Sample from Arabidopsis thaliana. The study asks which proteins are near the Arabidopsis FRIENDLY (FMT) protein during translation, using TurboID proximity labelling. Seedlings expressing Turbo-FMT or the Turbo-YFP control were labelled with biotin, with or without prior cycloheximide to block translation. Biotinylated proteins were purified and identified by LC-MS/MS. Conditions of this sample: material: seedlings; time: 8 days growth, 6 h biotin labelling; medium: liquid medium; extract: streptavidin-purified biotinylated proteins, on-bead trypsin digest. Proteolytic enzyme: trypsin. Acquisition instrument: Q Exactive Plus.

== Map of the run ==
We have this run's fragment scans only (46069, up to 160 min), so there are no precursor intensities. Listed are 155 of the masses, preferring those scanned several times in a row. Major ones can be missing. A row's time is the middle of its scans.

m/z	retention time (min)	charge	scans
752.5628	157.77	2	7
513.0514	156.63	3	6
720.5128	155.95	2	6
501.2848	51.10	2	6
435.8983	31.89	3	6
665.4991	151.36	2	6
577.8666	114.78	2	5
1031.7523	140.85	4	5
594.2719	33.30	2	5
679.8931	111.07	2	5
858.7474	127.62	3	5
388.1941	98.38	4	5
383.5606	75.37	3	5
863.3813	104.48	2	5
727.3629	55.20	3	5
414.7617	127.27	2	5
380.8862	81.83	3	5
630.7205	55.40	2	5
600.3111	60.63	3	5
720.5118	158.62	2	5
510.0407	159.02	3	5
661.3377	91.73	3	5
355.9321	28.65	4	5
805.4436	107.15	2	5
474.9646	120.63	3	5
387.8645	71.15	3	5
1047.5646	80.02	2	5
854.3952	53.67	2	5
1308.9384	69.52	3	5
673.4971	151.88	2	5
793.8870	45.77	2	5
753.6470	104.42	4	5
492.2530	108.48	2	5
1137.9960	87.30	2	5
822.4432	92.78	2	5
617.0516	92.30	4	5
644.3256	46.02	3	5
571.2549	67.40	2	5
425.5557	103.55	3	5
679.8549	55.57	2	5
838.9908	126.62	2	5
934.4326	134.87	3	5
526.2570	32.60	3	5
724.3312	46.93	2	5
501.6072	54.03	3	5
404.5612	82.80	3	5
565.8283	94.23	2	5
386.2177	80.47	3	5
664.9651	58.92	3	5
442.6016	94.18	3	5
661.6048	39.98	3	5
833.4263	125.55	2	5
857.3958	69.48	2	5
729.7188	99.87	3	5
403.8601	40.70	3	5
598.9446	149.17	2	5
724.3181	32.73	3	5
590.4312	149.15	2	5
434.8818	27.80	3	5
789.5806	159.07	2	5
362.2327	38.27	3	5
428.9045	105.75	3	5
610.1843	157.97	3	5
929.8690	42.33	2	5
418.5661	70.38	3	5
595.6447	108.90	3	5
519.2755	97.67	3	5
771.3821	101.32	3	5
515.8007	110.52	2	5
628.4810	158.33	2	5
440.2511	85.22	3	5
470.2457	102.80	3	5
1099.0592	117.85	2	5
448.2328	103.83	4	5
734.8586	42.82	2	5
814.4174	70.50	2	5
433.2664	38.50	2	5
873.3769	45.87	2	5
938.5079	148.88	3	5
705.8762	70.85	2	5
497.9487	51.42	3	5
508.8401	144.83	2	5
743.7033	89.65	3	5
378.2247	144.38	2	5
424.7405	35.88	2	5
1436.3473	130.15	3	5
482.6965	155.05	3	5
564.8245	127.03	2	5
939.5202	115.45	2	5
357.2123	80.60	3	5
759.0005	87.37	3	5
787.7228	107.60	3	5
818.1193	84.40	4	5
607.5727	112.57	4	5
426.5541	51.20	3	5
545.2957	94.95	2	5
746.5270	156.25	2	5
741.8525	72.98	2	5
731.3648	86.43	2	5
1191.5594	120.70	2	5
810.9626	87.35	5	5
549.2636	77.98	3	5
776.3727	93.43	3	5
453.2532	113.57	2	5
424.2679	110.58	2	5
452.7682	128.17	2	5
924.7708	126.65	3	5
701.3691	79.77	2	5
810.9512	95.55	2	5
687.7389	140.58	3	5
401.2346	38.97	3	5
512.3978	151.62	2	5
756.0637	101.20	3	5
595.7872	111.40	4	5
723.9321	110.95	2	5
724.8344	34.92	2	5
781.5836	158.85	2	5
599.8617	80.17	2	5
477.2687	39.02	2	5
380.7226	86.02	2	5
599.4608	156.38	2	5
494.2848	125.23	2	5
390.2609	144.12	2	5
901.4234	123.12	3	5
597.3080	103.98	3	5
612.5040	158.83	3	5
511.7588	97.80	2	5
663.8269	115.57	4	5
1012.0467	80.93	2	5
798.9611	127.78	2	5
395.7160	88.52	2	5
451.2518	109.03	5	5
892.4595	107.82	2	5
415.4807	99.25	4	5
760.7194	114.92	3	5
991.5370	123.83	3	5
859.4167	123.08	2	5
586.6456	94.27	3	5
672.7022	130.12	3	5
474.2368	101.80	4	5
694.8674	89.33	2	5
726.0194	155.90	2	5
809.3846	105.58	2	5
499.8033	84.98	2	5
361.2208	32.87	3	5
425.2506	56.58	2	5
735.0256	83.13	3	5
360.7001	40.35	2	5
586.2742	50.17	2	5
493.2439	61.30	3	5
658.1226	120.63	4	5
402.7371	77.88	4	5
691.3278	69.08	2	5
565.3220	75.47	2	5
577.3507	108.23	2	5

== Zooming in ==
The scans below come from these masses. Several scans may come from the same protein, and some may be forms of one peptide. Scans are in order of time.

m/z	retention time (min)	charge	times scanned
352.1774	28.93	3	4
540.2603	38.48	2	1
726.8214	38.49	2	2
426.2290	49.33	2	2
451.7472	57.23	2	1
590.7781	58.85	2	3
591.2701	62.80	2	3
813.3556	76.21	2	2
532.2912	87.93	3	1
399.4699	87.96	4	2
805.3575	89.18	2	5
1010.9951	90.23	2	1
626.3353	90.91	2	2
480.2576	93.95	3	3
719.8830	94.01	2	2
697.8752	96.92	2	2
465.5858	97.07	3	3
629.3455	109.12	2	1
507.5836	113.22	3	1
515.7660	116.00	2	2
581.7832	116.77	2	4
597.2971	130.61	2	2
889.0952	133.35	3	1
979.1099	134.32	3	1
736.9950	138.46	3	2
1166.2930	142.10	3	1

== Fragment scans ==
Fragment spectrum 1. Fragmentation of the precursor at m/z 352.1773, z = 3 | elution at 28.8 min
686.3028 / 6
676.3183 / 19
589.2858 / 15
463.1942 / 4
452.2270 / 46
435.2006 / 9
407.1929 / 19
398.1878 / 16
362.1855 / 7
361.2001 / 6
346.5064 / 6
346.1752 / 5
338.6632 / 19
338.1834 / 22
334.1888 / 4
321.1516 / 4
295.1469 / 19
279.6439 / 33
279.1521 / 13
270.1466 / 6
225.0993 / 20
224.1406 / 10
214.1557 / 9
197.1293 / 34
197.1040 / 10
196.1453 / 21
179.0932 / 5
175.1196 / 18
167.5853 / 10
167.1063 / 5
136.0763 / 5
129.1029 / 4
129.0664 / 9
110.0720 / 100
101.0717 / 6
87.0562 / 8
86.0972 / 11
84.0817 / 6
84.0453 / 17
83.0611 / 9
Match: QIHSHNYR (firm)
Protein: Flavin-containing monooxygenase FMO GS-OX-like 2 (At1g12200, Q9FWW9) (or a close relative)
Peak labels: 175.12 [y1 +R], 338.18 [y2 +Y], 452.23 [y3 +N], 589.29 [y4 +H], 295.15 [y4^2+], 676.32 [y5 +S], 338.66 [y5^2+], 407.19 [y6^2+ +H], 435.20 [y3-17], 398.19 [y6-18^2+], 224.14 [b2-18], 361.20 [b3-18], 362.19 [b3-17], 101.07 [a1], 214.16 [a2], 346.18 [precursor-18^3+], 346.51 [precursor-17^3+], 197.10 [internal HS-28], 225.10 [internal HS], 84.05 [imm. Q-17], 86.10 [imm. L/I], 87.06 [imm. N], 110.07 [imm. H], 136.08 [imm. Y]

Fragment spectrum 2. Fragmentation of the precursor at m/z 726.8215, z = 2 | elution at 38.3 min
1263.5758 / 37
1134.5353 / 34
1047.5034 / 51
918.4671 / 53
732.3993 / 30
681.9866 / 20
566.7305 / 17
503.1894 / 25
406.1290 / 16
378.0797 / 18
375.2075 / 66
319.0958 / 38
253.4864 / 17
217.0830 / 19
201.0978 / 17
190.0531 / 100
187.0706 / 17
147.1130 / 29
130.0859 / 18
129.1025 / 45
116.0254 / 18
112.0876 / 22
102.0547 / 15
Match: (ac)-M(ox)ESEGETAGKPMK (firm)
Protein: Cellulose synthase A catalytic subunit 3 [UDP-forming] (CESA3, Q941L0)
Peak labels: 147.11 [y1 +K], 375.21 [y3 +PM], 732.40 [y7], 918.47 [y9 +GE], 1047.50 [y10 +E], 1134.54 [y11 +S], 1263.58 [y12 +E], 190.05 [b1 +(ac)-M(ox)], 319.10 [b2 +E], 406.13 [b3 +S], 129.10 [y1-18], 130.09 [y1-17], 187.07 [internal EG], 217.08 [internal ES], 102.05 [imm. E]

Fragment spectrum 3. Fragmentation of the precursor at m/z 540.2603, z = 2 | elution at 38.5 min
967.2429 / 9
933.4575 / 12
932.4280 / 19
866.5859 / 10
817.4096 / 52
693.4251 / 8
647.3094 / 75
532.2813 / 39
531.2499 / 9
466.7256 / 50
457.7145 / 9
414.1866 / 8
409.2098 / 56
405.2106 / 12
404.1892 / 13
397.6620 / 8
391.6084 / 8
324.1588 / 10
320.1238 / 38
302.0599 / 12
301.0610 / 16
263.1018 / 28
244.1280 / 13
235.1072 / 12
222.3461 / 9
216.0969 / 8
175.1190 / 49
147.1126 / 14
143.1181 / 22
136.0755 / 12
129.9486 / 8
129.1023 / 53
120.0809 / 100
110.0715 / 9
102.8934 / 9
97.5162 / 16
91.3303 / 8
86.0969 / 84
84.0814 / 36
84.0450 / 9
Match: FDGIDKNDR (firm)
Protein: Cellulose synthase A catalytic subunit 3 [UDP-forming] (CESA3, Q941L0)
Peak labels: 175.12 [y1 +R], 404.19 [y3 +ND], 532.28 [y4 +K], 647.31 [y5 +D], 324.16 [y5^2+], 817.41 [y7 +GI], 409.21 [y7^2+], 932.43 [y8 +D], 466.73 [y8^2+], 263.10 [b2 +FD], 320.12 [b3 +G], 457.71 [y8-18^2+], 235.11 [a2], 531.25 [precursor-18^2+], 244.13 [internal DK], 84.08 [imm. K-17], 86.10 [imm. L/I], 120.08 [imm. F]

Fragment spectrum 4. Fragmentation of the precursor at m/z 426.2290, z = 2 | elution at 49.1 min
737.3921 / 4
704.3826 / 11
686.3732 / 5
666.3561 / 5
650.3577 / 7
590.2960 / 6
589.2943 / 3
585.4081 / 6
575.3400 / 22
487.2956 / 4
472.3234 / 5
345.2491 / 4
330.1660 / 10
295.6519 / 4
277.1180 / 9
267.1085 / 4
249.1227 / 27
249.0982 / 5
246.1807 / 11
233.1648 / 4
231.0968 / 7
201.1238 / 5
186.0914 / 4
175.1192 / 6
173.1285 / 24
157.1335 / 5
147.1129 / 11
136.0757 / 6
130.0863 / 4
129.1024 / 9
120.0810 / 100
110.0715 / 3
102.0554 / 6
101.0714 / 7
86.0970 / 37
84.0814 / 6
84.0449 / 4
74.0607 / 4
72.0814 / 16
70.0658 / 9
Match: FETEVVK (firm)
Protein: Flavin-containing monooxygenase FMO GS-OX-like 2 (At1g12200, Q9FWW9) (or a close relative)
Peak labels: 147.11 [y1 +K], 246.18 [y2 +V], 345.25 [y3 +V], 575.34 [y5 +TE], 704.38 [y6 +E], 277.12 [b2 +FE], 129.10 [y1-18], 130.09 [y1-17], 686.37 [y6-18], 249.12 [a2], 231.10 [internal ET], 330.17 [internal TEV], 72.08 [imm. V], 74.06 [imm. T], 84.04 [imm. E-18], 84.08 [imm. K-17], 102.06 [imm. E], 120.08 [imm. F]

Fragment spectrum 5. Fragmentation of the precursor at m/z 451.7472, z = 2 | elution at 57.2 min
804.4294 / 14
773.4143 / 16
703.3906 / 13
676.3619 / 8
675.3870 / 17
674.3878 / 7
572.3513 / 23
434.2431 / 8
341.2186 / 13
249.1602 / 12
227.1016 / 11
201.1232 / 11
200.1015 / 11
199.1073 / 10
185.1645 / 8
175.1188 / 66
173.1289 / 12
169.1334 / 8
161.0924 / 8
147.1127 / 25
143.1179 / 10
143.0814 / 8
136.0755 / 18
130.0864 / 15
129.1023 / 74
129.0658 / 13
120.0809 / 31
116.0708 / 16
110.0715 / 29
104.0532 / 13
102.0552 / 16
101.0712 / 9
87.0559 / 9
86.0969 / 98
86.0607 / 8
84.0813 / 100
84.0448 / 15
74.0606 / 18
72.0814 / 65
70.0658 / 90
Match: AGAMNALVR (firm)
Protein: Cellulose synthase A catalytic subunit 3 [UDP-forming] (CESA3, Q941L0) (or a close relative)
Peak labels: 175.12 [y1 +R], 572.35 [y5], 703.39 [y6 +M], 129.07 [b2 +AG], 200.10 [b3 +A], 101.07 [a2], 72.08 [imm. V], 86.10 [imm. L/I], 87.06 [imm. N], 104.05 [imm. M]

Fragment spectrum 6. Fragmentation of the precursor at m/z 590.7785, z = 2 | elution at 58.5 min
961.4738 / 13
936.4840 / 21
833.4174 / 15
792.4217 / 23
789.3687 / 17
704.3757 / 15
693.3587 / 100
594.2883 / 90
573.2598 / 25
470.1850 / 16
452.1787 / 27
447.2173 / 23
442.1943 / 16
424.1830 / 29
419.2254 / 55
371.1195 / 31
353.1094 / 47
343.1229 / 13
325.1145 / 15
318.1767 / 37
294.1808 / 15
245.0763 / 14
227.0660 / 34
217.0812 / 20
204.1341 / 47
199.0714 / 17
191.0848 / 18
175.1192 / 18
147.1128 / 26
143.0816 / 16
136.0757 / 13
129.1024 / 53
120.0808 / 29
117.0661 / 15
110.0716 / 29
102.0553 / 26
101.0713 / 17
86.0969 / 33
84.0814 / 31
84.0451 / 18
Match: EDGSVVFENGK (firm)
Protein: Flavin-containing monooxygenase FMO GS-OX-like 2 (At1g12200, Q9FWW9)
Peak labels: 147.11 [y1 +K], 204.13 [y2 +G], 318.18 [y3 +N], 447.22 [y4 +E], 594.29 [y5 +F], 693.36 [y6 +V], 792.42 [y7 +V], 936.48 [y9 +GS], 245.08 [b2 +ED], 129.10 [y1-18], 227.07 [b2-18], 371.12 [b4-18], 470.19 [b5-18], 102.06 [a1], 217.08 [a2], 84.05 [imm. E-18], 84.08 [imm. K-17], 120.08 [imm. F]

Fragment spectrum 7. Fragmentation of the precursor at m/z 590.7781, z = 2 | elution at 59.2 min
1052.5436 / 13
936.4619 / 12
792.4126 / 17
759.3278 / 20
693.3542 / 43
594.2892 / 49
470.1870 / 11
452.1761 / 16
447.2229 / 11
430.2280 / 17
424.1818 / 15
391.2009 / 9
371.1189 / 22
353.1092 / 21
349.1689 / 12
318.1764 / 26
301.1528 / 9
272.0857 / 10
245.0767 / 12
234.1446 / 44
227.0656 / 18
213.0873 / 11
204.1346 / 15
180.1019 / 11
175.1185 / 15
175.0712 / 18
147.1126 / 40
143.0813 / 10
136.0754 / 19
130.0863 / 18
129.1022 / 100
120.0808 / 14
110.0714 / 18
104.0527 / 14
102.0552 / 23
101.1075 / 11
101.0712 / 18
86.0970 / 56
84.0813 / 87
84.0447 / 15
Same precursor as scan 6. The peaks in common include that scan's b2, y1, y2, y3, y4, y5, y6 and y7.
Match: EDGSVVFENGK (firm)
Protein: Flavin-containing monooxygenase FMO GS-OX-like 2 (At1g12200, Q9FWW9)
Peak labels: 147.11 [y1 +K], 204.13 [y2 +G], 318.18 [y3 +N], 447.22 [y4 +E], 594.29 [y5 +F], 693.35 [y6 +V], 792.41 [y7 +V], 936.46 [y9 +GS], 245.08 [b2 +ED], 129.10 [y1-18], 130.09 [y1-17], 301.15 [y3-17], 227.07 [b2-18], 371.12 [b4-18], 470.19 [b5-18], 102.06 [a1], 84.04 [imm. E-18], 84.08 [imm. K-17], 101.11 [imm. K], 120.08 [imm. F]

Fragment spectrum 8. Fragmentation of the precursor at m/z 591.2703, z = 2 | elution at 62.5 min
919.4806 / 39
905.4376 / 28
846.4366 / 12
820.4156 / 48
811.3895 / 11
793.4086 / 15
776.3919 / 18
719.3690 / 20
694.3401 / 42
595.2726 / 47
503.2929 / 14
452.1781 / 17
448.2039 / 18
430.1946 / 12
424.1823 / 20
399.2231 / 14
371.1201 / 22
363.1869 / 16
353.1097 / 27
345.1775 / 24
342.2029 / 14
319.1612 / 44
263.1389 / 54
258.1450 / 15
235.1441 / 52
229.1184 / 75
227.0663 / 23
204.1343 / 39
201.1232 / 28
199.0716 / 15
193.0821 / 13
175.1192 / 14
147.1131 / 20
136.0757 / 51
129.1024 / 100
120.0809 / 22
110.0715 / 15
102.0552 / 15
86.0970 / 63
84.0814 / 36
Compared with scan 6, this peptide measures about 0.98 Da heavier. The peaks in common include that scan's y1 and y2. Moved by the same mass: that scan's y3 to 319.16, y4 to 448.20, y5 to 595.27, y6 to 694.34, y7 to 793.41.
Match: EDGSVVFEN(deam)GK (firm)
Protein: Flavin-containing monooxygenase FMO GS-OX-like 2 (At1g12200, Q9FWW9)
Peak labels: 147.11 [y1 +K], 204.13 [y2 +G], 319.16 [y3 +N(deam)], 448.20 [y4 +E], 595.27 [y5 +F], 694.34 [y6 +V], 793.41 [y7 +V], 129.10 [y1-18], 430.19 [y4-18], 227.07 [b2-18], 371.12 [b4-18], 102.06 [a1], 84.08 [imm. K-17], 120.08 [imm. F]

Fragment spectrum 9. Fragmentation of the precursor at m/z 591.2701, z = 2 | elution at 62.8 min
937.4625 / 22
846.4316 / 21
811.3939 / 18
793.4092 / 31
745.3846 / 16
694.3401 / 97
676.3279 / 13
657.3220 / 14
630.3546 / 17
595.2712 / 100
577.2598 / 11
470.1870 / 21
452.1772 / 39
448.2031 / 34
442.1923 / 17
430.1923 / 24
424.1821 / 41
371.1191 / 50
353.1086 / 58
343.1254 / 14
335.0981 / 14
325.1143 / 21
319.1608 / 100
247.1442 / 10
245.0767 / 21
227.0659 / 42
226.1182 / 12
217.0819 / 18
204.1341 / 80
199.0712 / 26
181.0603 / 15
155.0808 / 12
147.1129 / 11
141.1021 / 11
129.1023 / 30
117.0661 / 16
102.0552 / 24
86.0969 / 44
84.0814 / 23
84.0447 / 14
The same precursor as scan 8 and at about the same time. Recurring here: that scan's y1, y2, y3, y4, y5, y6 and y7.
Match: EDGSVVFEN(deam)GK (firm)
Protein: Flavin-containing monooxygenase FMO GS-OX-like 2 (At1g12200, Q9FWW9)
Peak labels: 147.11 [y1 +K], 204.13 [y2 +G], 319.16 [y3 +N(deam)], 448.20 [y4 +E], 595.27 [y5 +F], 694.34 [y6 +V], 793.41 [y7 +V], 937.46 [y9 +GS], 245.08 [b2 +ED], 129.10 [y1-18], 430.19 [y4-18], 577.26 [y5-18], 676.33 [y6-18], 227.07 [b2-18], 371.12 [b4-18], 470.19 [b5-18], 102.06 [a1], 217.08 [a2], 247.14 [internal VF], 84.04 [imm. E-18], 84.08 [imm. K-17]

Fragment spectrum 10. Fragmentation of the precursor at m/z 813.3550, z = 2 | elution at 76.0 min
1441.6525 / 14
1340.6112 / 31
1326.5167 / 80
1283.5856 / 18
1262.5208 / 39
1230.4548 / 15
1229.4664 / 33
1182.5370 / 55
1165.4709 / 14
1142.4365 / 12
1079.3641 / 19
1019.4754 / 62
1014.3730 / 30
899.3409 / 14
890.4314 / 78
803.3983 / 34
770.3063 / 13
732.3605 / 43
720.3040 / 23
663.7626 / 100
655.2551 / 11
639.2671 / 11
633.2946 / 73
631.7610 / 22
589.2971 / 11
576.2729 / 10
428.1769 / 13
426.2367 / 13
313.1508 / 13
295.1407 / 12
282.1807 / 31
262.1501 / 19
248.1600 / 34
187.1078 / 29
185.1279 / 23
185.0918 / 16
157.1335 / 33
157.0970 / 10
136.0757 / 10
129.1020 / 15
Match: VSLPSQDEMM(ox)EDTK (good)
Protein: Flavin-containing monooxygenase FMO GS-OX-like 2 (At1g12200, Q9FWW9)
Peak labels: 248.16 [y2 +TK], 639.27 [y5 +M(ox)ED], 770.31 [y6 +M], 899.34 [y7 +E], 1014.37 [y8 +D], 1142.44 [y9 +Q], 1229.47 [y10 +S], 1326.52 [y11 +P], 663.76 [y11^2+], 720.30 [y12^2+ +L], 187.11 [b2 +VS], 129.10 [y1-18], 1165.47 [y10-64], 1262.52 [y11-64], 631.76 [y11-64^2+], 655.26 [y11-17^2+], 282.18 [b3-18], 295.14 [internal PSQ-18], 313.15 [internal PSQ], 426.24 [internal LPSQ], 428.18 [internal PSQD]

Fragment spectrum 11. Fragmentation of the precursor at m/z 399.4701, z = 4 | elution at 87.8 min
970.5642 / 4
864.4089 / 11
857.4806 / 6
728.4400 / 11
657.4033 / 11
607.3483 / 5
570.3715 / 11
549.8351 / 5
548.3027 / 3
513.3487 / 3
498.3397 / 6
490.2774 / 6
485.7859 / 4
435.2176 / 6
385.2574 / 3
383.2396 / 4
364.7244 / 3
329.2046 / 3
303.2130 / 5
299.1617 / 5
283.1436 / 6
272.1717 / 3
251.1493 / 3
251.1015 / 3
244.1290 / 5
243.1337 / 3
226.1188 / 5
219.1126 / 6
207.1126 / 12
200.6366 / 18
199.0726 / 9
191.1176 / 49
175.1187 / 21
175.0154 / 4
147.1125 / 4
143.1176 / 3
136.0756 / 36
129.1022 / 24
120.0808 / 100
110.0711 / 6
Match: AFYDKLEASGIPKR (firm)
Protein: Flavin-containing monooxygenase FMO GS-OX-like 2 (At1g12200, Q9FWW9)
Peak labels: 175.12 [y1 +R], 303.21 [y2 +K], 200.64 [y3^2+ +P], 513.35 [y4 +I], 570.37 [y5 +G], 657.40 [y6 +S], 329.20 [y6^2+], 728.44 [y7 +A], 364.72 [y7^2+], 857.48 [y8 +E], 970.56 [y9 +L], 485.79 [y9^2+], 549.84 [y10^2+ +K], 607.35 [y11^2+ +D], 219.11 [b2 +AF], 383.24 [y3-17], 191.12 [a2], 243.13 [internal LE], 244.13 [internal DK], 120.08 [imm. F], 136.08 [imm. Y]

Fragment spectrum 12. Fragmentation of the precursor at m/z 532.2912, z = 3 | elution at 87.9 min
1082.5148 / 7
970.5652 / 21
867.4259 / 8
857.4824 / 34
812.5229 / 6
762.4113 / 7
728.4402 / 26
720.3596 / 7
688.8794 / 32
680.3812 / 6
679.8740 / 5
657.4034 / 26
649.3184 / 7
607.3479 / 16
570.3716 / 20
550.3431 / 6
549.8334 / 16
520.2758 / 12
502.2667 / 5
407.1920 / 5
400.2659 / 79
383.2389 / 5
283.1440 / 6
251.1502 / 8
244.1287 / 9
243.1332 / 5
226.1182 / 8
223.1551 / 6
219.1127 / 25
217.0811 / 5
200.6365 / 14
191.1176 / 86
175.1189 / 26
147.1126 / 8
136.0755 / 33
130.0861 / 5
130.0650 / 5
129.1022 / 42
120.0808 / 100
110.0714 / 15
The same neutral mass as scan 11, at another charge and at about the same time. Recurring here: scan 11's y3^2+, y5, y6, y7, y8, y9, y10^2+ and y11^2+.
Match: AFYDKLEASGIPKR (firm)
Protein: Flavin-containing monooxygenase FMO GS-OX-like 2 (At1g12200, Q9FWW9)
Peak labels: 175.12 [y1 +R], 400.27 [y3 +PK], 200.64 [y3^2+], 570.37 [y5 +GI], 657.40 [y6 +S], 728.44 [y7 +A], 857.48 [y8 +E], 970.57 [y9 +L], 549.83 [y10^2+ +K], 607.35 [y11^2+ +D], 688.88 [y12^2+ +Y], 762.41 [y13^2+ +F], 219.11 [b2 +AF], 867.43 [b7], 1082.51 [b10 +ASG], 383.24 [y3-17], 679.87 [y12-18^2+], 191.12 [a2], 243.13 [internal LE], 244.13 [internal DK], 407.19 [internal YDK], 520.28 [internal YDKL], 120.08 [imm. F], 136.08 [imm. Y], 680.38 [y12-18^2+ isotope]

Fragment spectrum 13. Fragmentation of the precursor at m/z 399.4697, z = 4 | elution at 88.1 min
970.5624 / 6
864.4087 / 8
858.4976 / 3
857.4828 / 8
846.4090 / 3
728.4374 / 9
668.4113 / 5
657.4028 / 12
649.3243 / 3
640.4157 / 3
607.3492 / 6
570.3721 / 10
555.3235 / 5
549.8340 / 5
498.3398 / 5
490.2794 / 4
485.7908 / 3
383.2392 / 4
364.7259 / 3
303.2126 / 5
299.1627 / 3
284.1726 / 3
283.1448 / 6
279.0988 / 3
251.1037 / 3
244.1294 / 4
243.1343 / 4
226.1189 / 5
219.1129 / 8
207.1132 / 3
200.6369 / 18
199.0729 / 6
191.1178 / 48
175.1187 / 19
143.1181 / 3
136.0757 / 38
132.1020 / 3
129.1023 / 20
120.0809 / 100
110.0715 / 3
The same precursor as scan 11 and at about the same time. Shared peaks include scan 11's y6, y7, y7^2+, y8, y9, y9^2+, y10^2+ and y11^2+.
Match: AFYDKLEASGIPKR (firm)
Protein: Flavin-containing monooxygenase FMO GS-OX-like 2 (At1g12200, Q9FWW9)
Peak labels: 175.12 [y1 +R], 303.21 [y2 +K], 200.64 [y3^2+ +P], 570.37 [y5 +GI], 657.40 [y6 +S], 728.44 [y7 +A], 364.73 [y7^2+], 857.48 [y8 +E], 970.56 [y9 +L], 485.79 [y9^2+], 549.83 [y10^2+ +K], 607.35 [y11^2+ +D], 219.11 [b2 +AF], 383.24 [y3-17], 191.12 [a2], 243.13 [internal LE], 244.13 [internal DK], 251.10 [internal YD-28], 279.10 [internal YD], 120.08 [imm. F], 136.08 [imm. Y]

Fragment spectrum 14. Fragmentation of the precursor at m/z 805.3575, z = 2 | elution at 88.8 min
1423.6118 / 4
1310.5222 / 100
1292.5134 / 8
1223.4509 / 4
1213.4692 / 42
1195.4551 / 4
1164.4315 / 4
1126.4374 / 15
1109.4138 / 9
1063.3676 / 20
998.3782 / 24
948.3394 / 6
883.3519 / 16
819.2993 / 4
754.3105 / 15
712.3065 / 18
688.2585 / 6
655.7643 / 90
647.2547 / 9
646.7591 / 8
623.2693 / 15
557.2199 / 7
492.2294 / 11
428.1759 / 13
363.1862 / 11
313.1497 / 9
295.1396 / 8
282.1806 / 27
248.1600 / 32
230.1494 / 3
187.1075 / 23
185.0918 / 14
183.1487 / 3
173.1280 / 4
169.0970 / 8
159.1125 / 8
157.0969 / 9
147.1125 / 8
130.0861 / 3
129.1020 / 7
Compared with scan 10, the neutral mass is about 16.00 Da lighter. Recurring here: that scan's b2 and y2. Shifted by that mass: that scan's y5 to 623.27, y6 to 754.31, y7 to 883.35, y8 to 998.38, y9 to 1126.44.
Match: VSLPSQDEMMEDTK (firm)
Protein: Flavin-containing monooxygenase FMO GS-OX-like 2 (At1g12200, Q9FWW9)
Peak labels: 147.11 [y1 +K], 248.16 [y2 +T], 363.19 [y3 +D], 492.23 [y4 +E], 623.27 [y5 +M], 754.31 [y6 +M], 883.35 [y7 +E], 998.38 [y8 +D], 1126.44 [y9 +Q], 1213.47 [y10 +S], 1310.52 [y11 +P], 655.76 [y11^2+], 1423.61 [y12 +L], 712.31 [y12^2+], 187.11 [b2 +VS], 129.10 [y1-18], 130.09 [y1-17], 230.15 [y2-18], 1109.41 [y9-17], 1195.46 [y10-18], 1292.51 [y11-18], 646.76 [y11-18^2+], 647.25 [y11-17^2+], 169.10 [b2-18], 282.18 [b3-18], 159.11 [a2], 157.10 [internal PS-28], 185.09 [internal PS], 295.14 [internal PSQ-18], 313.15 [internal PSQ], 428.18 [internal PSQD], 557.22 [internal PSQDE], 688.26 [internal PSQDEM]

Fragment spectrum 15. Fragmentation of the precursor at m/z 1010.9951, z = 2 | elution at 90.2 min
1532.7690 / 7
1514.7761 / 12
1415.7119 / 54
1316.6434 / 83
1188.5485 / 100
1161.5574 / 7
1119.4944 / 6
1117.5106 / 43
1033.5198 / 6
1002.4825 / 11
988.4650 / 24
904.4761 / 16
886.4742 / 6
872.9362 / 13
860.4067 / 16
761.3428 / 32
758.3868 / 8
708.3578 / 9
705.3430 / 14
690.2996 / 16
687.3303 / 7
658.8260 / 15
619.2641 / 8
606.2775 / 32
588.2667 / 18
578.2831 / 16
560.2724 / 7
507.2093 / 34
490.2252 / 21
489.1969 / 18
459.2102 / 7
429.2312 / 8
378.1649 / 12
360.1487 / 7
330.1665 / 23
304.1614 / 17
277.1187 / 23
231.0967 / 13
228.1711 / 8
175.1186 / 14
Compared with scan 4, the neutral mass is about 1169.53 Da heavier. Shared peaks include that scan's b2. Moved by the same mass: that scan's y1 to 1316.64 (y12 here), y2 to 1415.71 (y13 here), y3 to 1514.78 (y14 here).
Match: FETEVVKAEQVAAEGEER (firm)
Protein: Flavin-containing monooxygenase FMO GS-OX-like 2 (At1g12200, Q9FWW9)
Peak labels: 175.12 [y1 +R], 304.16 [y2 +E], 490.23 [y4 +GE], 619.26 [y5 +E], 690.30 [y6 +A], 761.34 [y7 +A], 860.41 [y8 +V], 988.47 [y9 +Q], 1117.51 [y10 +E], 1188.55 [y11 +A], 1316.64 [y12 +K], 658.83 [y12^2+], 1415.71 [y13 +V], 708.36 [y13^2+], 1514.78 [y14 +V], 872.94 [y16^2+ +TE], 277.12 [b2 +FE], 378.16 [b3 +T], 507.21 [b4 +E], 606.28 [b5 +V], 705.34 [b6 +V], 904.48 [b8 +KA], 1033.52 [b9 +E], 489.20 [b4-18], 588.27 [b5-18], 687.33 [b6-18], 886.47 [b8-18], 578.28 [a5], 1002.48 [precursor-17^2+], 228.17 [internal VK], 231.10 [internal ET], 330.17 [internal TEV], 429.23 [internal TEVV], 459.21 [internal ETEV]

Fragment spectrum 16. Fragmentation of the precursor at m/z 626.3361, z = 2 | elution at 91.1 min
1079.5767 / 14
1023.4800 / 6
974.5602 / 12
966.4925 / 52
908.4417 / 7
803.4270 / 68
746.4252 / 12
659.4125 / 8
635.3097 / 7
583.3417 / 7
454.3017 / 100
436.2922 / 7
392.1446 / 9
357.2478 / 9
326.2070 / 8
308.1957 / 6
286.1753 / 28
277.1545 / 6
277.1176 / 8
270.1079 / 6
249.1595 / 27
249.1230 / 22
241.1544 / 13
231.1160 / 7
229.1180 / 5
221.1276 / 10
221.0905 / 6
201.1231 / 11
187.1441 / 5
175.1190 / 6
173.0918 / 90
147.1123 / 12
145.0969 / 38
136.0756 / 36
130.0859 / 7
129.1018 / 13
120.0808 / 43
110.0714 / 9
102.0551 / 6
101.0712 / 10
Match: TALYGYEPPIK (firm)
Protein: Cellulose synthase A catalytic subunit 3 [UDP-forming] (CESA3, Q941L0)
Peak labels: 147.11 [y1 +K], 357.25 [y3 +PI], 454.30 [y4 +P], 583.34 [y5 +E], 803.43 [y7 +GY], 966.49 [y8 +Y], 1079.58 [y9 +L], 173.09 [b2 +TA], 286.18 [b3 +L], 129.10 [y1-18], 130.09 [y1-17], 436.29 [y4-18], 145.10 [a2], 221.09 [internal YG], 249.16 [internal LY-28], 277.15 [internal LY], 308.20 [internal PPI], 102.06 [imm. E], 136.08 [imm. Y]

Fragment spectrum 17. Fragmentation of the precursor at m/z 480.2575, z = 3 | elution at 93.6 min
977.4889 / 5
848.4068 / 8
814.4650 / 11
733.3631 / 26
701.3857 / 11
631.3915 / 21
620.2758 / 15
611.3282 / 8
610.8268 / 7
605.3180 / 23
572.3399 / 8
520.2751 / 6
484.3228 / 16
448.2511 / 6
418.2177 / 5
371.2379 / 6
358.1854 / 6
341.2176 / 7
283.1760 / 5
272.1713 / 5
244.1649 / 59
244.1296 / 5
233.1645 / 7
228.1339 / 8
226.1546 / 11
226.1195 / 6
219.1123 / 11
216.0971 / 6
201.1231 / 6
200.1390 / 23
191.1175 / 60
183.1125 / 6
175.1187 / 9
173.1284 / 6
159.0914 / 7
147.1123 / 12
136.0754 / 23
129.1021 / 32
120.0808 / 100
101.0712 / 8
Relative to scan 13, the neutral mass is about 156.10 Da lighter. Recurring here: scan 13's b2. Moved by the same mass: that scan's y2 to 147.11 (y1 here), y7 to 572.34 (y6 here), y8 to 701.39 (y7 here), y9 to 814.47 (y8 here).
Match: AFYDKLEASGIPK (firm)
Protein: Flavin-containing monooxygenase FMO GS-OX-like 2 (At1g12200, Q9FWW9)
Peak labels: 147.11 [y1 +K], 244.16 [y2 +P], 572.34 [y6], 701.39 [y7 +E], 814.47 [y8 +L], 610.83 [y11^2+ +YDK], 219.11 [b2 +AF], 129.10 [y1-18], 226.15 [y2-18], 191.12 [a2], 216.10 [internal ASG], 244.13 [internal DK], 520.28 [internal YDKL], 120.08 [imm. F], 136.08 [imm. Y], 611.33 [y11^2+ isotope]

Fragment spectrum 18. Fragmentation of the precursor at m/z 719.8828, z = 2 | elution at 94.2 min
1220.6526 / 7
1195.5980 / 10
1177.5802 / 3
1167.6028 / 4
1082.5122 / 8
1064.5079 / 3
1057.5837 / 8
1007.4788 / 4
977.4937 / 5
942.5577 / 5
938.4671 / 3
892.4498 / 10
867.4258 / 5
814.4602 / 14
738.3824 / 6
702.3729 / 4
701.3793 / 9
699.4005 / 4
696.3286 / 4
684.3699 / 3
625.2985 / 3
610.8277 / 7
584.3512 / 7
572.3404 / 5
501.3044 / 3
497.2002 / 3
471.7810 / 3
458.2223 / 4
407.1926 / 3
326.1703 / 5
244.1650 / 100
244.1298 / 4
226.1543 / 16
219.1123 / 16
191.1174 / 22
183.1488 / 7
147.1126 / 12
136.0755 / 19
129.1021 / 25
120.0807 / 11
The same neutral mass as scan 17, at another charge. Recurring here: that scan's b2, y1, y2, y6, y7, y8 and y11^2+.
Match: AFYDKLEASGIPK (firm)
Protein: Flavin-containing monooxygenase FMO GS-OX-like 2 (At1g12200, Q9FWW9)
Peak labels: 147.11 [y1 +K], 244.17 [y2 +P], 501.30 [y5 +SGI], 572.34 [y6 +A], 701.38 [y7 +E], 814.46 [y8 +L], 942.56 [y9 +K], 471.78 [y9^2+], 1057.58 [y10 +D], 1220.65 [y11 +Y], 610.83 [y11^2+], 684.37 [y12^2+ +F], 219.11 [b2 +AF], 497.20 [b4 +YD], 625.30 [b5 +K], 738.38 [b6 +L], 867.43 [b7 +E], 938.47 [b8 +A], 1082.51 [b10 +SG], 1195.60 [b11 +I], 129.10 [y1-18], 226.15 [y2-18], 1007.48 [b9-18], 1064.51 [b10-18], 1177.58 [b11-18], 191.12 [a2], 1167.60 [a11], 244.13 [internal DK], 407.19 [internal YDK], 120.08 [imm. F], 136.08 [imm. Y]

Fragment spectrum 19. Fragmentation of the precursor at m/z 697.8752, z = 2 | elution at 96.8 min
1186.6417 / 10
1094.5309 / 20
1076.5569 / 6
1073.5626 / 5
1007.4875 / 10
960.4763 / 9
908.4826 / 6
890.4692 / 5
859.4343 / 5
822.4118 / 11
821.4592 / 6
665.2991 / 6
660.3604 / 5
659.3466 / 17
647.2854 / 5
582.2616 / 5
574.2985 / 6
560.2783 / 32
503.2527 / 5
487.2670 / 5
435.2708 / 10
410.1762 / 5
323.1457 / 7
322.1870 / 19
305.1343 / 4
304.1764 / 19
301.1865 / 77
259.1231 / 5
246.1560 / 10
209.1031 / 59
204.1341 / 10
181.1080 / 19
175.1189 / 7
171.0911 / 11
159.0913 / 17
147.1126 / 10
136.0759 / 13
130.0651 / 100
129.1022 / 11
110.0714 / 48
Match: HALITGIDSWPGK (firm)
Protein: Flavin-containing monooxygenase FMO GS-OX-like 2 (At1g12200, Q9FWW9)
Peak labels: 147.11 [y1 +K], 204.13 [y2 +G], 301.19 [y3 +P], 487.27 [y4 +W], 574.30 [y5 +S], 859.43 [y8 +GID], 960.48 [y9 +T], 1073.56 [y10 +I], 1186.64 [y11 +L], 209.10 [b2 +HA], 322.19 [b3 +L], 435.27 [b4 +I], 908.48 [b9], 129.10 [y1-18], 304.18 [b3-18], 890.47 [b9-18], 1076.56 [b10-18], 181.11 [a2], 110.07 [imm. H], 159.09 [imm. W]

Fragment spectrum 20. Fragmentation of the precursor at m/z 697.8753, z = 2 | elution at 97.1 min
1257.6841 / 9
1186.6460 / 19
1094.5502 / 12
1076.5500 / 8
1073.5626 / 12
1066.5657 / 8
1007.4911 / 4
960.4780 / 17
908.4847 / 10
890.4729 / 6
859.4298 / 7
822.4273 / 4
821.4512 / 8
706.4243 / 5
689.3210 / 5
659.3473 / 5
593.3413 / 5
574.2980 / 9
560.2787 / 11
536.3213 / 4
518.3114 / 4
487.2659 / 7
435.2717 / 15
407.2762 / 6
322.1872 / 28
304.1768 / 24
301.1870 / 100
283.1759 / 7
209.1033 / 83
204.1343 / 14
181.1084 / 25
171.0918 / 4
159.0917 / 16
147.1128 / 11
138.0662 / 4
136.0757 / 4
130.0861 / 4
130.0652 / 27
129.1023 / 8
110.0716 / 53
Same precursor as scan 19 and at about the same time. The peaks in common include scan 19's y2, y3, y4, y5, y8, y9, y10 and y11.
Match: HALITGIDSWPGK (firm)
Protein: Flavin-containing monooxygenase FMO GS-OX-like 2 (At1g12200, Q9FWW9)
Peak labels: 147.11 [y1 +K], 204.13 [y2 +G], 301.19 [y3 +P], 487.27 [y4 +W], 574.30 [y5 +S], 689.32 [y6 +D], 859.43 [y8 +GI], 960.48 [y9 +T], 1073.56 [y10 +I], 1186.65 [y11 +L], 1257.68 [y12 +A], 209.10 [b2 +HA], 322.19 [b3 +L], 435.27 [b4 +I], 536.32 [b5 +T], 593.34 [b6 +G], 706.42 [b7 +I], 821.45 [b8 +D], 908.48 [b9 +S], 129.10 [y1-18], 130.09 [y1-17], 283.18 [y3-18], 304.18 [b3-18], 518.31 [b5-18], 890.47 [b9-18], 1076.55 [b10-18], 181.11 [a2], 407.28 [a4], 110.07 [imm. H], 159.09 [imm. W]

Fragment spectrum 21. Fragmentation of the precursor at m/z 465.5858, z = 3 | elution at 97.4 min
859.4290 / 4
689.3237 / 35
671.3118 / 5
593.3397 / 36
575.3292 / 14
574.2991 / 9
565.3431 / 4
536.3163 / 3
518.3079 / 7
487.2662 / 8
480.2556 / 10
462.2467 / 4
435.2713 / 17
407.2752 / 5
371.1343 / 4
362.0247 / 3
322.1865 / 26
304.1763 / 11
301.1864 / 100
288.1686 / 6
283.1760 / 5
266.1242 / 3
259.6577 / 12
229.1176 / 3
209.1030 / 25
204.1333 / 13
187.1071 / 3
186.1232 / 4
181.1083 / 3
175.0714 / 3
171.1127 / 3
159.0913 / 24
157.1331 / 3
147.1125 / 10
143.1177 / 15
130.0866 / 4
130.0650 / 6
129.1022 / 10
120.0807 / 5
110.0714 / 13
Same neutral mass as scan 19, in a different charge state. Recurring here: scan 19's b3, b4, y1, y2, y3, y4, y5 and y8.
Match: HALITGIDSWPGK (firm)
Protein: Flavin-containing monooxygenase FMO GS-OX-like 2 (At1g12200, Q9FWW9)
Peak labels: 147.11 [y1 +K], 204.13 [y2 +G], 301.19 [y3 +P], 487.27 [y4 +W], 574.30 [y5 +S], 689.32 [y6 +D], 859.43 [y8 +GI], 209.10 [b2 +HA], 322.19 [b3 +L], 435.27 [b4 +I], 536.32 [b5 +T], 593.34 [b6 +G], 129.10 [y1-18], 130.09 [y1-17], 186.12 [y2-18], 187.11 [y2-17], 283.18 [y3-18], 671.31 [y6-18], 304.18 [b3-18], 518.31 [b5-18], 259.66 [b5-18^2+], 575.33 [b6-18], 288.17 [b6-18^2+], 181.11 [a2], 407.28 [a4], 565.34 [a6], 143.12 [internal GI-28], 171.11 [internal GI], 229.12 [internal ID], 110.07 [imm. H], 159.09 [imm. W]

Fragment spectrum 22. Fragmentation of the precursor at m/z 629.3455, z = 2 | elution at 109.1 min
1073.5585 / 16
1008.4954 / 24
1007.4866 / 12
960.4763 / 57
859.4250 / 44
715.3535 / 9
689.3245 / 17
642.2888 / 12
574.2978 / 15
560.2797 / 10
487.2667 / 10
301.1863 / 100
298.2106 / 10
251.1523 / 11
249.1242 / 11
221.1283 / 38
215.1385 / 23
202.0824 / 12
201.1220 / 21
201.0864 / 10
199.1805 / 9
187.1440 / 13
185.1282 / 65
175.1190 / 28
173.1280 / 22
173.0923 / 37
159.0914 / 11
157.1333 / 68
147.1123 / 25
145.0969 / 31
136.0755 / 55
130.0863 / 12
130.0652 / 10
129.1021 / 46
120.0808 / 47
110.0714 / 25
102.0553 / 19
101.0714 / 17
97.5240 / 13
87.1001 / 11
Relative to scan 21, this peptide measures about 137.06 Da lighter. Shared peaks include scan 21's y1, y3, y4, y5, y6 and y8. Moved by the same mass: scan 21's b3 to 185.13 (b2 here), b4 to 298.21 (b3 here).
Match: ALITGIDSWPGK (firm)
Protein: Flavin-containing monooxygenase FMO GS-OX-like 2 (At1g12200, Q9FWW9)
Peak labels: 147.11 [y1 +K], 301.19 [y3 +PG], 487.27 [y4 +W], 574.30 [y5 +S], 689.32 [y6 +D], 859.43 [y8 +GI], 960.48 [y9 +T], 1073.56 [y10 +I], 185.13 [b2 +AL], 298.21 [b3 +I], 129.10 [y1-18], 130.09 [y1-17], 157.13 [a2], 187.14 [internal IT-28], 215.14 [internal IT], 159.09 [imm. W]

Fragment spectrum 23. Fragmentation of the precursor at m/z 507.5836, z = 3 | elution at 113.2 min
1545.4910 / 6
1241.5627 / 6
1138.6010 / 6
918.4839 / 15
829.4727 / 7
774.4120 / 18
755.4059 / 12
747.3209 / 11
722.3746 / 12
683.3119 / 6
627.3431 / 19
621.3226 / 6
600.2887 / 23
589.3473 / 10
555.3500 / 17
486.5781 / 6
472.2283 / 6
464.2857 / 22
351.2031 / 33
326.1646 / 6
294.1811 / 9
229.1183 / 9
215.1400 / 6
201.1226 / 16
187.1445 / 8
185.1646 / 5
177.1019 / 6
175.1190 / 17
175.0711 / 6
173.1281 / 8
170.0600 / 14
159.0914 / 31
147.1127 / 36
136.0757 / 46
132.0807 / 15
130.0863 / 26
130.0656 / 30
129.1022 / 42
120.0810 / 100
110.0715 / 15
Match: WREQM(ox)FYIGFK (firm)
Protein: Flavin-containing monooxygenase FMO GS-OX-like 2 (At1g12200, Q9FWW9)
Peak labels: 147.11 [y1 +K], 294.18 [y2 +F], 351.20 [y3 +G], 464.29 [y4 +I], 627.34 [y5 +Y], 774.41 [y6 +F], 472.23 [b3 +WRE], 600.29 [b4 +Q], 747.32 [b5 +M(ox)], 129.10 [y1-18], 130.09 [y1-17], 326.16 [b2-17], 120.08 [imm. F], 136.08 [imm. Y], 159.09 [imm. W]

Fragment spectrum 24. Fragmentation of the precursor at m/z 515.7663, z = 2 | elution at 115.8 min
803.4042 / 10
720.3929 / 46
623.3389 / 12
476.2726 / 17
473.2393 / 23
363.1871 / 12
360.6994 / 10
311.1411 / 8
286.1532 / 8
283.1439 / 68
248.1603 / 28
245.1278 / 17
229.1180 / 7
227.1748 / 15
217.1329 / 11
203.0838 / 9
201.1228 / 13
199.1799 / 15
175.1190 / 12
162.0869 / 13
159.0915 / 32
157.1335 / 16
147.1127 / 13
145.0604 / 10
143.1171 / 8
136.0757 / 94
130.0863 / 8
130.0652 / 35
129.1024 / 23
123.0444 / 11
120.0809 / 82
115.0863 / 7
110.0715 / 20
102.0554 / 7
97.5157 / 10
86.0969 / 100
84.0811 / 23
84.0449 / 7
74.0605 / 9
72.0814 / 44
Match: YFPFLDTK (firm)
Protein: Flavin-containing monooxygenase FMO GS-OX-like 2 (At1g12200, Q9FWW9) (or a close relative)
Peak labels: 147.11 [y1 +K], 248.16 [y2 +T], 363.19 [y3 +D], 476.27 [y4 +L], 623.34 [y5 +F], 720.39 [y6 +P], 360.70 [y6^2+], 311.14 [b2 +YF], 129.10 [y1-18], 130.09 [y1-17], 283.14 [a2], 201.12 [internal LD-28], 217.13 [internal FP-28], 229.12 [internal LD], 245.13 [internal FP], 473.24 [internal PFLD], 74.06 [imm. T], 84.08 [imm. K-17], 86.10 [imm. L/I], 120.08 [imm. F], 136.08 [imm. Y]

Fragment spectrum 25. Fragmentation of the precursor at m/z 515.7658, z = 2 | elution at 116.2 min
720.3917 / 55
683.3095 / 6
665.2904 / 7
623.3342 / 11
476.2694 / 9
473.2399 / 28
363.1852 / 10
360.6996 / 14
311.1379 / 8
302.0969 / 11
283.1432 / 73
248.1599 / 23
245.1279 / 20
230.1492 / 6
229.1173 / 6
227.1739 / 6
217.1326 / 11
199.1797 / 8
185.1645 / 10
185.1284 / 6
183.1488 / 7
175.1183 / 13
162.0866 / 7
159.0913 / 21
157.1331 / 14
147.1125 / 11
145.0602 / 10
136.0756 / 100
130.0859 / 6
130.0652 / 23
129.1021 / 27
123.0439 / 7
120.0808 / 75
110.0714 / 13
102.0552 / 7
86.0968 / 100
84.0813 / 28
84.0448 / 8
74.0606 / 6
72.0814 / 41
The same precursor as scan 24 and at about the same time. The peaks in common include scan 24's b2, y1, y2, y3, y4, y5, y6 and y6^2+.
Match: YFPFLDTK (firm)
Protein: Flavin-containing monooxygenase FMO GS-OX-like 2 (At1g12200, Q9FWW9) (or a close relative)
Peak labels: 147.11 [y1 +K], 248.16 [y2 +T], 363.19 [y3 +D], 476.27 [y4 +L], 623.33 [y5 +F], 720.39 [y6 +P], 360.70 [y6^2+], 311.14 [b2 +YF], 129.10 [y1-18], 130.09 [y1-17], 230.15 [y2-18], 283.14 [a2], 217.13 [internal FP-28], 229.12 [internal LD], 245.13 [internal FP], 473.24 [internal PFLD], 74.06 [imm. T], 84.08 [imm. K-17], 86.10 [imm. L/I], 120.08 [imm. F], 136.08 [imm. Y]

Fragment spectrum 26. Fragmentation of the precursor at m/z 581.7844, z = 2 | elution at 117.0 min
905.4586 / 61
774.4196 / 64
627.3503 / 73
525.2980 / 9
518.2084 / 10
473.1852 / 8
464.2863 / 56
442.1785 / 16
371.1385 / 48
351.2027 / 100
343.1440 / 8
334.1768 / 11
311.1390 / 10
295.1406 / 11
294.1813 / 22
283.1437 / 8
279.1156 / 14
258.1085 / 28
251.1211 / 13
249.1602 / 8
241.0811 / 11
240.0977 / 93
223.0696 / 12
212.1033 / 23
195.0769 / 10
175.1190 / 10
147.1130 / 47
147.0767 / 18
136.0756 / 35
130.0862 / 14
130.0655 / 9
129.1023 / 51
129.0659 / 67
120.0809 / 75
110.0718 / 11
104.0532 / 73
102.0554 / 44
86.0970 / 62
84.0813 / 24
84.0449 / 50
Against scan 23, this peptide measures about 358.17 Da lighter. Recurring here: that scan's y1, y2, y3, y4, y5 and y6.
Match: EQMFYIGFK (firm)
Protein: Flavin-containing monooxygenase FMO GS-OX-like 2 (At1g12200, Q9FWW9)
Peak labels: 147.11 [y1 +K], 294.18 [y2 +F], 351.20 [y3 +G], 464.29 [y4 +I], 627.35 [y5 +Y], 774.42 [y6 +F], 905.46 [y7 +M], 258.11 [b2 +EQ], 129.10 [y1-18], 130.09 [y1-17], 334.18 [y3-17], 240.10 [b2-18], 241.08 [b2-17], 371.14 [b3-18], 518.21 [b4-18], 102.06 [a1], 251.12 [internal MF-28], 279.12 [internal MF], 283.14 [internal FY-28], 311.14 [internal FY], 442.18 [internal MFY], 84.04 [imm. E-18], 84.08 [imm. K-17], 86.10 [imm. L/I], 104.05 [imm. M], 120.08 [imm. F], 136.08 [imm. Y]

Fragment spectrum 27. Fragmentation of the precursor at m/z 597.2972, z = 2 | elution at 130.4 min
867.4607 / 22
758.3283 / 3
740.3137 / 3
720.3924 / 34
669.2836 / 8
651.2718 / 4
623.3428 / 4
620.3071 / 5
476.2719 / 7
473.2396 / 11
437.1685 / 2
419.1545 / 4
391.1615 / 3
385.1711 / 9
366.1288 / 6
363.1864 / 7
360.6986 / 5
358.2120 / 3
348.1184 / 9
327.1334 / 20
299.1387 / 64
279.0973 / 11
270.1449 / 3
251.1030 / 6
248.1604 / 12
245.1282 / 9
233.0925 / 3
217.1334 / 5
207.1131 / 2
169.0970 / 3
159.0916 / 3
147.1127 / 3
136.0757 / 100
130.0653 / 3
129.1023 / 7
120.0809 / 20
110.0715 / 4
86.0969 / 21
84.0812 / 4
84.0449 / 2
Relative to scan 24, the neutral mass is about 163.06 Da heavier. Shared peaks include that scan's y1, y2, y3, y4, y5, y6 and y6^2+.
Match: YYFPFLDTK (firm)
Protein: Flavin-containing monooxygenase FMO GS-OX-like 2 (At1g12200, Q9FWW9) (or a close relative)
Peak labels: 147.11 [y1 +K], 248.16 [y2 +T], 363.19 [y3 +D], 476.27 [y4 +L], 623.34 [y5 +F], 720.39 [y6 +P], 360.70 [y6^2+], 867.46 [y7 +F], 327.13 [b2 +YY], 129.10 [y1-18], 299.14 [a2], 217.13 [internal FP-28], 245.13 [internal FP], 358.21 [internal PFL], 473.24 [internal PFLD], 84.08 [imm. K-17], 86.10 [imm. L/I], 120.08 [imm. F], 136.08 [imm. Y]

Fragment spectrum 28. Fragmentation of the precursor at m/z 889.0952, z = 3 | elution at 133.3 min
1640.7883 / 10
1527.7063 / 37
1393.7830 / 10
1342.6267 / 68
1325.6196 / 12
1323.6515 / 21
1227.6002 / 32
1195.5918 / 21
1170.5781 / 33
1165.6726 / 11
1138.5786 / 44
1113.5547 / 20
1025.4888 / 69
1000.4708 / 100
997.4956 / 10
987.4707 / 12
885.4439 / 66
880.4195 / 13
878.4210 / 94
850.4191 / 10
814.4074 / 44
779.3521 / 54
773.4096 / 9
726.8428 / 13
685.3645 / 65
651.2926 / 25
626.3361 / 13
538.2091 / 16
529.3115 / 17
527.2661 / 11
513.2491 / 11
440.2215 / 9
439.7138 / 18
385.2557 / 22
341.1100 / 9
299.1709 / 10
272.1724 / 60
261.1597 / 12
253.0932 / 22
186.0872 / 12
Match: DHPGMIQVFLGQN(deam)GGLDAEGNELPR (firm)
Protein: Cellulose synthase A catalytic subunit 3 [UDP-forming] (CESA3, Q941L0)
Peak labels: 272.17 [y2 +PR], 385.26 [y3 +L], 685.36 [y6 +GNE], 814.41 [y7 +E], 885.44 [y8 +A], 1000.47 [y9 +D], 1113.55 [y10 +L], 1170.58 [y11 +G], 1227.60 [y12 +G], 1342.63 [y13 +N(deam)], 1527.71 [y15 +GQ], 1640.79 [y16 +L], 253.09 [b2 +DH], 538.21 [b5 +PGM], 651.29 [b6 +I], 779.35 [b7 +Q], 878.42 [b8 +V], 439.71 [b8^2+], 1025.49 [b9 +F], 513.25 [b9^2+], 1138.58 [b10 +L], 1195.59 [b11 +G], 1323.65 [b12 +Q], 726.84 [y14-18^2+], 997.50 [a9], 186.09 [internal GQ], 261.16 [internal FL], 299.17 [internal LGQ], 527.27 [internal PGMIQ], 626.34 [internal PGMIQV]

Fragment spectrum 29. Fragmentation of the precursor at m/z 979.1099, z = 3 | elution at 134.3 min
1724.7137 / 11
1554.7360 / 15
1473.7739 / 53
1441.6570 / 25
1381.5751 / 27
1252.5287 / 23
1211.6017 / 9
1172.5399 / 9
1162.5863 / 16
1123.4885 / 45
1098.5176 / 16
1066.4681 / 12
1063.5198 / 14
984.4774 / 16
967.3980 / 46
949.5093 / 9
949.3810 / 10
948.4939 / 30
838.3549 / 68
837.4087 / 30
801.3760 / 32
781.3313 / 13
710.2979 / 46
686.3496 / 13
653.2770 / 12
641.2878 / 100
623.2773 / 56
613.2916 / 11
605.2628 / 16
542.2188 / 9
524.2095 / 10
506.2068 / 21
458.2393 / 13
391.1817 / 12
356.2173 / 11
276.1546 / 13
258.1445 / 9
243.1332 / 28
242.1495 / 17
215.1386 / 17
Match: HTDSTVPVFNLDDIEEGVEGAGFDDEK (firm)
Protein: Cellulose synthase A catalytic subunit 3 [UDP-forming] (CESA3, Q941L0)
Peak labels: 276.15 [y2 +EK], 391.18 [y3 +D], 506.21 [y4 +D], 653.28 [y5 +F], 710.30 [y6 +G], 781.33 [y7 +A], 838.35 [y8 +G], 967.40 [y9 +E], 1066.47 [y10 +V], 1123.49 [y11 +G], 1252.53 [y12 +E], 1381.58 [y13 +E], 1724.71 [y16 +DDI], 542.22 [b5], 641.29 [b6 +V], 837.41 [b8 +PV], 984.48 [b9 +F], 1098.52 [b10 +N], 1211.60 [b11 +L], 1441.66 [b13 +DD], 1554.74 [b14 +I], 258.14 [y2-18], 949.38 [y9-18], 524.21 [b5-18], 623.28 [b6-18], 613.29 [a6], 215.14 [internal IE-28], 243.13 [internal IE], 458.24 [internal PVFN], 686.35 [internal PVFNLD]

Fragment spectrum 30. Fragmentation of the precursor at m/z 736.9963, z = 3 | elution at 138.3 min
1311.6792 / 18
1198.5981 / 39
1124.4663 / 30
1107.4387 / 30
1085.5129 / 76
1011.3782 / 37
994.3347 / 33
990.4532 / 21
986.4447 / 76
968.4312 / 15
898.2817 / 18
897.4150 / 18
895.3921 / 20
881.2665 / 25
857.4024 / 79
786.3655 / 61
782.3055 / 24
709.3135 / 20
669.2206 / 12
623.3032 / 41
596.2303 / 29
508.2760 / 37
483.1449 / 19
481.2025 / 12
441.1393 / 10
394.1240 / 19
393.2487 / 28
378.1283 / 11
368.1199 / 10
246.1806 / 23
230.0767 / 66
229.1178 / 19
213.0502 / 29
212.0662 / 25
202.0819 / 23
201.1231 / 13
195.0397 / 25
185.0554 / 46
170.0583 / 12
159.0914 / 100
Match: DNWDDDHLIVEAYDDFVK (firm)
Protein: Flavin-containing monooxygenase FMO GS-OX-like 2 (At1g12200, Q9FWW9)
Peak labels: 246.18 [y2 +VK], 393.25 [y3 +F], 508.28 [y4 +D], 623.30 [y5 +D], 786.37 [y6 +Y], 857.40 [y7 +A], 986.44 [y8 +E], 1085.51 [y9 +V], 1198.60 [y10 +I], 1311.68 [y11 +L], 897.42 [y15^2+], 990.45 [y16^2+ +W], 230.08 [b2 +DN], 1011.38 [b8], 1124.47 [b9 +I], 968.43 [y8-18], 212.07 [b2-18], 213.05 [b2-17], 881.27 [b7-17], 441.14 [b7-17^2+], 1107.44 [b9-17], 202.08 [a2], 201.12 [internal VE-28], 229.12 [internal VE], 368.12 [internal DDH], 378.13 [internal DDF], 394.12 [internal YDD], 481.20 [internal DDHL], 483.14 [internal DDDH], 159.09 [imm. W]

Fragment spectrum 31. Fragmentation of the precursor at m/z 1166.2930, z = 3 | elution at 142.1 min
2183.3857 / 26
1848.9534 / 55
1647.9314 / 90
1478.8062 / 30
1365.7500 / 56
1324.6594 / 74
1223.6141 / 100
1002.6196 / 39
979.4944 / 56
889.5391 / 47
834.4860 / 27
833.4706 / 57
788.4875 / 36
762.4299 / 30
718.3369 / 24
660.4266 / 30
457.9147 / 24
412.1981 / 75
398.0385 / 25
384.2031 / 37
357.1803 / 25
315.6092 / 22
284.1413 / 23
Match: HVFPPALAPSLSFIGLPWQITPFPMFELQSK isolated at M+1 (tentative)
Protein: Flavin-containing monooxygenase FMO GS-OX-like 2 (At1g12200, Q9FWW9), if the peptide is right
Peak labels: 979.49 [y8], 1223.61 [y10 +PF], 1324.66 [y11 +T], 1848.95 [y15], 384.20 [b3 +HVF], 762.43 [b7], 833.47 [b8 +A], 1647.93 [b16], 284.14 [internal PW], 412.20 [internal PWQ]

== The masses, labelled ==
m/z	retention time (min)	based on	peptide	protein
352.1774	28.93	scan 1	QIHSHNYR	At1g12200 (or a close relative)
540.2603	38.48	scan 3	FDGIDKNDR	CESA3
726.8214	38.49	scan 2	(ac)-M(ox)ESEGETAGKPMK	CESA3
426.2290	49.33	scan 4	FETEVVK	At1g12200 (or a close relative)
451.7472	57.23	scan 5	AGAMNALVR	CESA3 (or a close relative)
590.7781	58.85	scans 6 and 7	EDGSVVFENGK	At1g12200
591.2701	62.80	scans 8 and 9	EDGSVVFEN(deam)GK	At1g12200
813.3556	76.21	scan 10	VSLPSQDEMM(ox)EDTK	At1g12200
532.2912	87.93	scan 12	AFYDKLEASGIPKR	At1g12200
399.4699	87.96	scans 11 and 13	AFYDKLEASGIPKR	At1g12200
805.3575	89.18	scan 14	VSLPSQDEMMEDTK	At1g12200
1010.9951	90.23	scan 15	FETEVVKAEQVAAEGEER	At1g12200
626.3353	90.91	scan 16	TALYGYEPPIK	CESA3
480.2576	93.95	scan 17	AFYDKLEASGIPK	At1g12200
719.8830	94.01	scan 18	AFYDKLEASGIPK	At1g12200
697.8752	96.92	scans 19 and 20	HALITGIDSWPGK	At1g12200
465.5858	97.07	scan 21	HALITGIDSWPGK	At1g12200
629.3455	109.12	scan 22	ALITGIDSWPGK	At1g12200
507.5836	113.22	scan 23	WREQM(ox)FYIGFK	At1g12200
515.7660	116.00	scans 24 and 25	YFPFLDTK	At1g12200 (or a close relative)
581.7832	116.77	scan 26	EQMFYIGFK	At1g12200
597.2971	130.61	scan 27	YYFPFLDTK	At1g12200 (or a close relative)
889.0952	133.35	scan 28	DHPGMIQVFLGQN(deam)GGLDAEGNELPR	CESA3
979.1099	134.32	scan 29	HTDSTVPVFNLDDIEEGVEGAGFDDEK	CESA3
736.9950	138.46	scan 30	DNWDDDHLIVEAYDDFVK	At1g12200
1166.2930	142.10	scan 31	HVFPPALAPSLSFIGLPWQITPFPMFELQSK isolated at M+1 (uncertain)	At1g12200, if the peptide is right

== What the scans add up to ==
- Scans 1, 4, 6, 7, 8, 9, 10, 11, 12, 13, 14, 15, 17, 18, 19, 20, 21, 22, 23, 24, 25, 26, 27 and 30: 14 peptides of Flavin-containing monooxygenase FMO GS-OX-like 2 (At1g12200, Q9FWW9). These scans cover residues 133-150, 183-203, 268-278, 293-301, 357-384, 413-423 and 434-451 of its 465 residues. 4 of the peptides could also come from a close relative. Scan 31 may belong here too.
- Scans 2, 3, 5, 16, 28 and 29: 6 peptides of Cellulose synthase A catalytic subunit 3 [UDP-forming] (CESA3, Q941L0). These scans cover residues 1-13, 480-504, 522-530, 581-589, 623-633 and 668-694 of its 1065 residues. 1 of the peptides could also come from a close relative.